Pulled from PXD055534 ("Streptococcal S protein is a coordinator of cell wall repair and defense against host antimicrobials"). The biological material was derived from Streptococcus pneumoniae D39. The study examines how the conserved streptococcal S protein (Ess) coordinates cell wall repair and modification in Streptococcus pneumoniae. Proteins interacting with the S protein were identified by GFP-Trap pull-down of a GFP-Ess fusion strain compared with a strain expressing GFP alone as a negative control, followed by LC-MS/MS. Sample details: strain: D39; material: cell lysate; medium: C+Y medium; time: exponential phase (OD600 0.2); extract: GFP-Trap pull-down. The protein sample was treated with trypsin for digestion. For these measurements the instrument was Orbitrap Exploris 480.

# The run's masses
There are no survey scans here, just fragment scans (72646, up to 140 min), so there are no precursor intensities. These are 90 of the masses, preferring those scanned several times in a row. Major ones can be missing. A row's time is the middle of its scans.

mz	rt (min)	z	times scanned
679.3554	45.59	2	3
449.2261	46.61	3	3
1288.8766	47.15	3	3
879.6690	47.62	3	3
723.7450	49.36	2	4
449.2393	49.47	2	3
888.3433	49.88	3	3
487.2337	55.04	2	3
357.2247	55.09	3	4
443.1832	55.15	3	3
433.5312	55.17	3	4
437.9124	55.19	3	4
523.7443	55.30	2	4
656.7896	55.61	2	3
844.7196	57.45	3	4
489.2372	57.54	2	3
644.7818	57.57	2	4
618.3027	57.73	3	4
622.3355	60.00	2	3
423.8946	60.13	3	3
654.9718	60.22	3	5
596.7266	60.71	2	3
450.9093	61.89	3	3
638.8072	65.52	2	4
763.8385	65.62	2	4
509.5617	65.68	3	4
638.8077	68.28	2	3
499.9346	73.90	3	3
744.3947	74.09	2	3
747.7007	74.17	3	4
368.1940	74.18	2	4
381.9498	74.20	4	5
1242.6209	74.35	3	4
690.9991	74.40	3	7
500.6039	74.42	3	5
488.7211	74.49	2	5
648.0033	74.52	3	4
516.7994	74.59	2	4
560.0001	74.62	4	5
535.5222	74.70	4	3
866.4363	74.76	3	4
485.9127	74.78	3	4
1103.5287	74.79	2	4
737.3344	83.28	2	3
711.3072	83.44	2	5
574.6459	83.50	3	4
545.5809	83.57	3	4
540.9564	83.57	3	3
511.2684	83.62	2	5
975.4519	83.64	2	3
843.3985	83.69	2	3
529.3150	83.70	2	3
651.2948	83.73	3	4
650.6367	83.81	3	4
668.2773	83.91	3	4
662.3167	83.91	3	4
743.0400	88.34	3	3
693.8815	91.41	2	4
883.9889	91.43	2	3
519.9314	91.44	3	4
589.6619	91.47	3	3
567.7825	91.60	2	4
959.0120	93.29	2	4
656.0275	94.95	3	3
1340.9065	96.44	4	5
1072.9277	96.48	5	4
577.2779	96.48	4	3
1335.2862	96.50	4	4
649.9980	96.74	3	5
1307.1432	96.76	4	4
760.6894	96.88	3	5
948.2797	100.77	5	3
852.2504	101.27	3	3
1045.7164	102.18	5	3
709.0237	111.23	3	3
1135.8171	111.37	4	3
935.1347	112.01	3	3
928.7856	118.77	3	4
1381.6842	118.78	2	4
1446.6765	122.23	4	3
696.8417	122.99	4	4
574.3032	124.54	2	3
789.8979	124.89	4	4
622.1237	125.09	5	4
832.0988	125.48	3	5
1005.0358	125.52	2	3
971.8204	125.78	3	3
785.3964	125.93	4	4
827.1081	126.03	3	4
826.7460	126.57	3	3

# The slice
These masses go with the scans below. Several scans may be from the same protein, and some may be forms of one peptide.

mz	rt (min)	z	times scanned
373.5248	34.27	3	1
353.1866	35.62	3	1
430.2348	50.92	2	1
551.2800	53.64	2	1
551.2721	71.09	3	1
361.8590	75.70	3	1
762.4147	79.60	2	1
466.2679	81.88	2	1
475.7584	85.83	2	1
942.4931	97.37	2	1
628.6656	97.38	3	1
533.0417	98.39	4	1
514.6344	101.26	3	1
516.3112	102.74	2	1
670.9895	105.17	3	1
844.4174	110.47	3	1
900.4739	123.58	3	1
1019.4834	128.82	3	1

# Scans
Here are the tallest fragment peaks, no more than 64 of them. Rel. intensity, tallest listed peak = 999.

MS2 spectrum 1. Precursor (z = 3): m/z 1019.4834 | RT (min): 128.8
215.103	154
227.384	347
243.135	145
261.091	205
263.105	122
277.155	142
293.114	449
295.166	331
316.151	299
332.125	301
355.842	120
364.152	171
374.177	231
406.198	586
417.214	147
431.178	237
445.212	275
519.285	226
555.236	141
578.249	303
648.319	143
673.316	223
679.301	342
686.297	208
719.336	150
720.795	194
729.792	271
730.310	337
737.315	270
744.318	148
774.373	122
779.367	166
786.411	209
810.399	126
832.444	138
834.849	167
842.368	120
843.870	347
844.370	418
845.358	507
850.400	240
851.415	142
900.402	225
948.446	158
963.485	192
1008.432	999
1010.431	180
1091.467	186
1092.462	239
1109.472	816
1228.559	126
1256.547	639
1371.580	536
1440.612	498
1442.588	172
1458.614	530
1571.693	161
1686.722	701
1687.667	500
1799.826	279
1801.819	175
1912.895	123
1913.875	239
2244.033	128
Assignment: DVEDRETYTFDSIDLIAMEIYELLY (99%)
From: Uncharacterized protein (SPD_0718, A0A0H2ZMN3)
Fragment annotation: {"215.103": "b2", "243.135": "int. EI", "261.091": "int. ME", "263.105": "int. FD", "277.155": "y2-H2O", "293.114": "int. YE", "295.166": "y2", "316.151": "a3", "364.152": "b6-NH3²⁺", "374.177": "int. MEI", "406.198": "int. EIY", "431.178": "int. DSID", "445.212": "int. IAME", "519.285": "y4-H2O", "555.236": "b9²⁺", "686.297": "b11²⁺", "720.795": "b12-H2O²⁺", "744.318": "b6", "834.849": "b14-H2O²⁺", "843.870": "b14²⁺", "844.370": "b14²⁺ M+1", "845.358": "b7", "900.402": "b15²⁺", "948.446": "b16-NH3²⁺", "1008.432": "b8", "1091.467": "b9-H2O", "1092.462": "b9-NH3", "1109.472": "b9", "1228.559": "a10", "1256.547": "b10", "1371.580": "b11", "1440.612": "b12-H2O", "1458.614": "b12", "1571.693": "b13", "1686.722": "b14", "1799.826": "b15", "1912.895": "b16", "2244.033": "b19"}

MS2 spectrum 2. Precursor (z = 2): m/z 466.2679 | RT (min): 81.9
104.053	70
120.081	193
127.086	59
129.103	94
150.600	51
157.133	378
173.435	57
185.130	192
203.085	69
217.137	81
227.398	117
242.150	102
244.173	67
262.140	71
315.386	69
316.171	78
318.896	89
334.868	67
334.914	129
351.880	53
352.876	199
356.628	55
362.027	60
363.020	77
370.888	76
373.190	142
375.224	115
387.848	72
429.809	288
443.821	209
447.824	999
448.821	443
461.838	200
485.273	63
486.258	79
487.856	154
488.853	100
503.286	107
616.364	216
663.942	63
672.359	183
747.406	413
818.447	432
Assignment: IAMIQLDK (99%)
From: DNA polymerase I (polA, P59199)
Fragment annotation: {"104.053": "imm(M)", "129.103": "y1-H2O", "157.133": "a2", "185.130": "b2", "262.140": "y2", "316.171": "b3", "373.190": "int. MIQ", "375.224": "y3", "485.273": "y4-H2O", "486.258": "y4-NH3", "503.286": "y4", "616.364": "y5", "747.406": "y6", "818.447": "y7"}

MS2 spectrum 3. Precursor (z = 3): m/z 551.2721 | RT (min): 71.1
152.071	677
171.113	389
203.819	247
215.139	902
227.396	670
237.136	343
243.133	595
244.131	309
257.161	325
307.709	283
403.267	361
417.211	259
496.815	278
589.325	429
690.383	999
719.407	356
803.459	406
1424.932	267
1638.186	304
Assignment: none found

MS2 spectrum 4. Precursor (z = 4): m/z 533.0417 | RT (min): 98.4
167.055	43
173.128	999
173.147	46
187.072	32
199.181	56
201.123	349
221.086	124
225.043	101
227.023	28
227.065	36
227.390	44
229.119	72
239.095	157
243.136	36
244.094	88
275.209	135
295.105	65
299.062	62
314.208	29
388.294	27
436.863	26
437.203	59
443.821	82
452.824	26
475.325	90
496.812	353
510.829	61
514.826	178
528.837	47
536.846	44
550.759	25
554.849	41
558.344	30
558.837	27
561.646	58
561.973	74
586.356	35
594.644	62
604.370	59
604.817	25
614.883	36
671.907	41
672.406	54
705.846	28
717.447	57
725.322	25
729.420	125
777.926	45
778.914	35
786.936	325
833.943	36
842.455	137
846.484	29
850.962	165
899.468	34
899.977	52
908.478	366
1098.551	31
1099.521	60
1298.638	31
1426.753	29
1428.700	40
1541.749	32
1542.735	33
Assignment: SLIDQDDNLRLEIESIKK (99%)
From: Chromosomal replication initiator protein DnaA (dnaA, Q04N63)
Fragment annotation: {"173.128": "a2", "201.123": "b2", "229.119": "int. ID", "243.136": "int. LE", "244.094": "int. DQ", "275.209": "y2", "314.208": "b3", "388.294": "y3", "475.325": "y4", "558.344": "y9²⁺", "586.356": "y5-H2O", "604.370": "y5", "614.883": "y10²⁺", "671.907": "y11²⁺", "672.406": "y11²⁺ M+1", "717.447": "y6", "729.420": "y12²⁺", "777.926": "y13-H2O²⁺", "786.936": "y13²⁺", "842.455": "y14-NH3²⁺", "850.962": "y14²⁺", "899.468": "y15-H2O²⁺", "899.977": "y15-H2O²⁺ M+1", "908.478": "y15²⁺"}

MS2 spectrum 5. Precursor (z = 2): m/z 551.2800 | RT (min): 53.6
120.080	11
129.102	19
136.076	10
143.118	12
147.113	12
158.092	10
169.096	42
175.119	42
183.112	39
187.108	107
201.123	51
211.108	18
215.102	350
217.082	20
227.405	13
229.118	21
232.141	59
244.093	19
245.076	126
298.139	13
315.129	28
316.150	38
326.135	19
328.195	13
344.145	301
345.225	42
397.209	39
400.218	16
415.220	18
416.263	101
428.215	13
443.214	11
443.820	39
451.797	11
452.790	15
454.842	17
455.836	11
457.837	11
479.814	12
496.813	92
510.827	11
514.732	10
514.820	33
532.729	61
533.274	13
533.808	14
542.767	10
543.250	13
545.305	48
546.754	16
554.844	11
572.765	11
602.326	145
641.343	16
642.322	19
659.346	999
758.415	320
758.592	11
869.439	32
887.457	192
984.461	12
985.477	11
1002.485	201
Assignment: VDEVGGEALGR (99%)
From: Hemoglobin subunit beta (HBB, P02070, Bos taurus) (or a close relative), a common contaminant
Fragment annotation: {"158.092": "y1-NH3", "175.119": "y1", "187.108": "a2", "201.123": "int. EV-CO", "211.108": "int. EV-H2O", "215.102": "b2", "217.082": "int. DE-CO", "229.118": "int. EV", "232.141": "y2", "244.093": "int. GGE", "245.076": "int. DE", "315.129": "int. GGEA", "316.150": "a3", "326.135": "b3-H2O", "328.195": "y3-NH3", "344.145": "b3", "345.225": "y3", "415.220": "a4", "416.263": "y4", "443.214": "b4", "542.767": "prec-NH3²⁺", "545.305": "y5", "602.326": "y6", "642.322": "y7-NH3", "659.346": "y7", "758.415": "y8", "887.457": "y9", "1002.485": "y10"}

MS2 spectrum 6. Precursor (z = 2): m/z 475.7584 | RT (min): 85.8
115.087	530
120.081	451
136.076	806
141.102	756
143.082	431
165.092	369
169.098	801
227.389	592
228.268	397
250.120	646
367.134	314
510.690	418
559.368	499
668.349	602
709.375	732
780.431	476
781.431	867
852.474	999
Assignment: AAVTAFWGK (50%)
From: Hemoglobin subunit beta (HBB, P02070, Bos taurus) (or a close relative), a common contaminant, if the peptide is right
Fragment annotation: {"115.087": "a2", "120.081": "imm(F)", "143.082": "b2", "709.375": "y6"}

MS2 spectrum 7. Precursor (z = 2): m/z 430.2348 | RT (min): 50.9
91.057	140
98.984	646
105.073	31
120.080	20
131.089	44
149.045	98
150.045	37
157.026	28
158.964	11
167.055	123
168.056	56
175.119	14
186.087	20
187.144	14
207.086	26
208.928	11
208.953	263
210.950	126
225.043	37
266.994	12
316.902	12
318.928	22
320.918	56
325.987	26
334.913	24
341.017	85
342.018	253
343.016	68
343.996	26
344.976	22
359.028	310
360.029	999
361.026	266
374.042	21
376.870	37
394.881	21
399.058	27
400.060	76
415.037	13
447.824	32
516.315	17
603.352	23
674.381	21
Assignment: ANASLLDR (90%)
From: Ribosome-recycling factor (frr, Q04KY0)
Fragment annotation: {"175.119": "y1", "186.087": "b2", "516.315": "y4", "603.352": "y5", "674.381": "y6"}

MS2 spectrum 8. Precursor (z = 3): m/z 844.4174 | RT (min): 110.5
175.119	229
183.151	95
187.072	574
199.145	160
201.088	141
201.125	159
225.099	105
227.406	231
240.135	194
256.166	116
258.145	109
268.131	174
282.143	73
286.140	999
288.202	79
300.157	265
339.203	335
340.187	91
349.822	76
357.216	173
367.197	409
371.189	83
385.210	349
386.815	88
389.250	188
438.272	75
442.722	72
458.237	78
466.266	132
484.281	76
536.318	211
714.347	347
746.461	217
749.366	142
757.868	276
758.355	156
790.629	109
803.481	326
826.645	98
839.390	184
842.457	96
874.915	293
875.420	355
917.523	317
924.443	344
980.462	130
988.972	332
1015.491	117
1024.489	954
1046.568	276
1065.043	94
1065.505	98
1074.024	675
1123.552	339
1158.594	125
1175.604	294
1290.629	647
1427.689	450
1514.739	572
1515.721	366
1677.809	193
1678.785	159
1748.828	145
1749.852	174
Assignment: EGVVVAEVAYSHDEENGPIFTLR (99%)
From: Uncharacterized protein (SPD_0718, A0A0H2ZMN3)
Fragment annotation: {"175.119": "y1", "187.072": "b2", "199.145": "int. VV", "201.088": "int. AE", "225.099": "int. SH", "256.166": "int. GVV", "258.145": "a3", "268.131": "b3-H2O", "282.143": "int. VAE-H2O", "286.140": "b3", "288.202": "y2", "300.157": "int. VAE", "357.216": "a4", "367.197": "b4-H2O", "385.210": "b4", "389.250": "y3", "466.266": "b5-H2O", "484.281": "b5", "536.318": "y4", "714.347": "y12²⁺", "746.461": "y6", "749.366": "y13-NH3²⁺", "757.868": "y13²⁺", "803.481": "y7", "839.390": "y14²⁺", "874.915": "y15²⁺", "875.420": "y15²⁺ M+1", "917.523": "y8", "924.443": "y16²⁺", "980.462": "y17-NH3²⁺", "988.972": "y17²⁺", "1015.491": "y18-H2O²⁺", "1024.489": "y18²⁺", "1046.568": "y9", "1065.505": "y19-NH3²⁺", "1074.024": "y19²⁺", "1123.552": "y20²⁺", "1158.594": "y10-NH3", "1175.604": "y10", "1290.629": "y11", "1427.689": "y12", "1514.739": "y13", "1677.809": "y14", "1748.828": "y15"}

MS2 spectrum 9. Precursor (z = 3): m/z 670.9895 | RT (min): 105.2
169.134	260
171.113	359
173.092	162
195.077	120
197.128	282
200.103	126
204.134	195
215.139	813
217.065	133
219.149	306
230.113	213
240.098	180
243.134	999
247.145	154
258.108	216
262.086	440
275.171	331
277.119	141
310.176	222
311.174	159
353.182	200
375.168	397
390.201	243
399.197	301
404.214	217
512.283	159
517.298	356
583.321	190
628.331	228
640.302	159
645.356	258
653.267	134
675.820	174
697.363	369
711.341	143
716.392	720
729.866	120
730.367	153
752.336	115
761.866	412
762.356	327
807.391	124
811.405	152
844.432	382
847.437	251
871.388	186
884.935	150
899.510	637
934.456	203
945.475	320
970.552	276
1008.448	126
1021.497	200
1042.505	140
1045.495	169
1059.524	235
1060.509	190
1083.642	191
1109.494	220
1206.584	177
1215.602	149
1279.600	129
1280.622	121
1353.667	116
Assignment: VATQEEFFNTFNALHDK (99%)
From: Chromosomal replication initiator protein DnaA (dnaA, Q04N63)
Fragment annotation: {"171.113": "b2", "200.103": "y3²⁺", "399.197": "y3", "512.283": "y4", "583.321": "y5", "697.363": "y6", "844.432": "y7", "945.475": "y8", "1042.505": "y9-NH3", "1059.524": "y9", "1206.584": "y10", "1353.667": "y11"}
Further peaks fit a co-eluting peptide: M(ox)NLYDVIKKPVITESSMAQLEAGK [z=4] - y2 204.134, b2 262.086, y3 275.171, b3 375.168, y4 404.214, y5 517.298, y6 645.356, y7 716.392, y8 847.437, y10 1021.497

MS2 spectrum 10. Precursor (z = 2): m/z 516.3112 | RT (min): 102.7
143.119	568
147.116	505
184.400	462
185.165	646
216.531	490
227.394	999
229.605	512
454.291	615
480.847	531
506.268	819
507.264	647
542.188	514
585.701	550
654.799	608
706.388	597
Assignment: VLLVTPFDK (90%)
From: Ribosome-recycling factor (frr, Q04KY0)
Fragment annotation: {"185.165": "a2", "506.268": "y4", "706.388": "y6"}

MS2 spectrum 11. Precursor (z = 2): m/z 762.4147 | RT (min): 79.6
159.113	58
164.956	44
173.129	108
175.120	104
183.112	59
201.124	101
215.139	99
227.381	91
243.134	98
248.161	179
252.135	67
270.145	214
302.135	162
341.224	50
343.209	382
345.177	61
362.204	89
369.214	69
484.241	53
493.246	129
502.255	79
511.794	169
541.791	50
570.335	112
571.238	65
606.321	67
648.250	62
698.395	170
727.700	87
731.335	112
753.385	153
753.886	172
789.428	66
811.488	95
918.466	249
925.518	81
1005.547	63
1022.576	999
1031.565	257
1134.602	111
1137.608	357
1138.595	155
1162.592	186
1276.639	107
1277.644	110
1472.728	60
Assignment: LSSVDPNLQNIPAR (99%)
From: DNA polymerase I (polA, P59199)
Fragment annotation: {"173.129": "a2", "175.120": "y1", "183.112": "b2-H2O", "201.124": "b2", "270.145": "b3-H2O", "302.135": "int. SVD", "343.209": "y3", "369.214": "b4-H2O", "484.241": "b5-H2O", "502.255": "b5", "511.794": "y9²⁺", "570.335": "y5", "698.395": "y6", "811.488": "y7", "925.518": "y8", "1005.547": "y9-NH3", "1022.576": "y9", "1137.608": "y10"}

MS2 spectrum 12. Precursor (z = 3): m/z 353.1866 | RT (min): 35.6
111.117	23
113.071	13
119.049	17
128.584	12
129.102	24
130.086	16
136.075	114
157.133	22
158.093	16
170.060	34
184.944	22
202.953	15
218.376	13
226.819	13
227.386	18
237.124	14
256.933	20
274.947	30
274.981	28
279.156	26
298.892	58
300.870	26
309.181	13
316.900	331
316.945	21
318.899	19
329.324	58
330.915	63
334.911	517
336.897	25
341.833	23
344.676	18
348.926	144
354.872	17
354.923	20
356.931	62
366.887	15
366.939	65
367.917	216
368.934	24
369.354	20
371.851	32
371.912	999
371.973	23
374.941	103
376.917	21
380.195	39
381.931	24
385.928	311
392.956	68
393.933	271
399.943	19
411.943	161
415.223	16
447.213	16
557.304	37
Assignment: NALAMHATTK (90%)
From: diphosphomevalonate decarboxylase (mvaD, A0A0H2ZN59)
Fragment annotation: {"129.102": "y1-H2O", "130.086": "y1-NH3", "158.093": "a2", "279.156": "y5²⁺", "344.676": "y6²⁺", "380.195": "y7²⁺", "447.213": "b9-H2O²⁺", "557.304": "y5"}

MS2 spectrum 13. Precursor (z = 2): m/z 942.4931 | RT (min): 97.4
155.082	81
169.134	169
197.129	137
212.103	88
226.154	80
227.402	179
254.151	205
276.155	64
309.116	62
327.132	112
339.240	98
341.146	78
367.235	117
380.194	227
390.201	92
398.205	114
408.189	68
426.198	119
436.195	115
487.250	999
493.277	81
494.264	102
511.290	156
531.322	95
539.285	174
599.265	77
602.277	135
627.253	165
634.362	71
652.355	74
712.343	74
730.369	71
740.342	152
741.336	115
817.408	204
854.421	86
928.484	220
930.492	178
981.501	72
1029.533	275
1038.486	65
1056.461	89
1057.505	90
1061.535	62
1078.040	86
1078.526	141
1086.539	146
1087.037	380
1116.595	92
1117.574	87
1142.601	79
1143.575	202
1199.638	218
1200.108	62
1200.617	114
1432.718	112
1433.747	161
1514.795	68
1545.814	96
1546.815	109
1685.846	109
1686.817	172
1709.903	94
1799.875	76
Assignment: ALNASDLGITPANDGSVIR (45%); else ALNASDIGITPANDGSVIR (45%)
From: Ribosome-recycling factor (frr, Q04KY0)
Fragment annotation, taking the likeliest candidate: {"531.322": "y5", "928.484": "y9", "1029.533": "y10", "1142.601": "y11", "1199.638": "y12", "1514.795": "y15", "1709.903": "b18"}

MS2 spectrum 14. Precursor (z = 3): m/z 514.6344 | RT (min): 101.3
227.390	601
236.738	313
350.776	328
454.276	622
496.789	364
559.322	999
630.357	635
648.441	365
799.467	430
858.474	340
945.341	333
Assignment: IKDITIDIAAEAIR (90%)
From: Chromosomal replication initiator protein DnaA (dnaA, Q04N63)
Fragment annotation: {"559.322": "y5", "630.357": "y6", "799.467": "b7", "858.474": "y8"}

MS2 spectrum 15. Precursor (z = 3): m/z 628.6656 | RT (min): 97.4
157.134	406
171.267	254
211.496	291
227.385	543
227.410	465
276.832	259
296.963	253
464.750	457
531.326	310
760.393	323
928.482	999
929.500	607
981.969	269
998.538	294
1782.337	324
Assignment: ALNASDLGITPANDGSVIR (30%); else ALNASDIGITPANDGSVIR (30%)
From: Ribosome-recycling factor (frr, Q04KY0), if the peptide is right
Fragment annotation, taking the likeliest candidate: {"157.134": "a2", "464.750": "y9²⁺", "531.326": "y5", "760.393": "y7", "928.482": "y9"}

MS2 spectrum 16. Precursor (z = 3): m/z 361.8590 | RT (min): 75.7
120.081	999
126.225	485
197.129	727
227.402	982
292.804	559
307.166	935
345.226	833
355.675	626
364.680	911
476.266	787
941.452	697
Assignment: ELLDHMGIR (99%)
From: DNA polymerase I (polA, P59199)
Fragment annotation: {"307.166": "y5²⁺", "345.226": "y3", "355.675": "y6-H2O²⁺", "364.680": "y6²⁺", "476.266": "y4"}

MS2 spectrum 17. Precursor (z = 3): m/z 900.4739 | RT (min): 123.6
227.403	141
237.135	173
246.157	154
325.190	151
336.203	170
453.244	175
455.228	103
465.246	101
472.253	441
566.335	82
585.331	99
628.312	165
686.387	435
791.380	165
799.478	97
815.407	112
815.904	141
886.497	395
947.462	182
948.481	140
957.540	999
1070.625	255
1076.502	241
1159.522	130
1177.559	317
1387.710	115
Assignment: VHVEYYGVETPLNQIASITIPEAR (99%)
From: Ribosome-recycling factor (frr, Q04KY0)
Fragment annotation: {"237.135": "b2", "246.157": "y2", "325.190": "int. PLN", "336.203": "b3", "453.244": "int. PLNQ", "455.228": "y4-NH3", "465.246": "b4", "472.253": "y4", "566.335": "int. PLNQI", "585.331": "y5", "628.312": "b5", "686.387": "y6", "791.380": "b6", "799.478": "y7", "815.407": "b14²⁺", "815.904": "b14²⁺ M+1", "886.497": "y8", "947.462": "b8", "957.540": "y9", "1070.625": "y10", "1076.502": "b9", "1159.522": "b10-H2O", "1177.559": "b10", "1387.710": "b12"}

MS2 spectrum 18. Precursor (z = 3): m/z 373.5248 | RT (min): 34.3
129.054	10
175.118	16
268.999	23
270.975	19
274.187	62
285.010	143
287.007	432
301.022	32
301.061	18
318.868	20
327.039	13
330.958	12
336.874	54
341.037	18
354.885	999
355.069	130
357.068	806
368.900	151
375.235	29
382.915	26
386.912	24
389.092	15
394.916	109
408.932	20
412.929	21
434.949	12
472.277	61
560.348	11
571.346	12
Assignment: M(ox)DREPVTVR (65%)
From: diphosphomevalonate decarboxylase (mvaD, A0A0H2ZN59), if the peptide is right
Fragment annotation: {"175.118": "y1", "274.187": "y2", "375.235": "y3", "571.346": "y5"}

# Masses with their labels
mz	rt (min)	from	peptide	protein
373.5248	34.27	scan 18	M(ox)DREPVTVR (uncertain)	mvaD, if the peptide is right
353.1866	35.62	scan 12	NALAMHATTK	mvaD
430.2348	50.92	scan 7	ANASLLDR	frr
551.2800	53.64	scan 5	VDEVGGEALGR	HBB of Bos taurus (or a close relative), a contaminant
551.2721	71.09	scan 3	not assigned	-
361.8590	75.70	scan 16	ELLDHMGIR	polA
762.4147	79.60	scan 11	LSSVDPNLQNIPAR	polA
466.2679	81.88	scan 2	IAMIQLDK	polA
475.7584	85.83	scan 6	AAVTAFWGK (uncertain)	HBB of Bos taurus (or a close relative), a contaminant, if the peptide is right
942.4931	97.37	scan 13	ALNASDLGITPANDGSVIR (I or L uncertain)	frr
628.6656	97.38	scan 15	ALNASDLGITPANDGSVIR (only a guess)	frr, if the peptide is right
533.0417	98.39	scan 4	SLIDQDDNLRLEIESIKK	dnaA
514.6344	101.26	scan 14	IKDITIDIAAEAIR	dnaA
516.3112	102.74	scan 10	VLLVTPFDK	frr
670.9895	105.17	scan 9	VATQEEFFNTFNALHDK	dnaA
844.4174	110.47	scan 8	EGVVVAEVAYSHDEENGPIFTLR	Uncharacterized protein (A0A0H2ZMN3)
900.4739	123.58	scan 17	VHVEYYGVETPLNQIASITIPEAR	frr
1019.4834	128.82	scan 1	DVEDRETYTFDSIDLIAMEIYELLY	Uncharacterized protein (A0A0H2ZMN3)

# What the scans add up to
- Scans 1 and 8: 2 peptides of Uncharacterized protein (SPD_0718, A0A0H2ZMN3). These scans cover residues 29-76 of its 76 residues.
- Scans 2, 11 and 16: 3 peptides of DNA polymerase I (polA, P59199). These scans cover residues 98-106, 616-629 and 807-814 of its 877 residues.
- Scans 4, 9 and 14: 3 peptides of Chromosomal replication initiator protein DnaA (dnaA, Q04N63). These scans cover residues 228-244, 336-349 and 433-450 of its 453 residues.
- Scans 7, 10, 13 and 17: 4 peptides of Ribosome-recycling factor (frr, Q04KY0). These scans cover residues 32-72 and 81-99 of its 185 residues. Scan 15 may belong here too.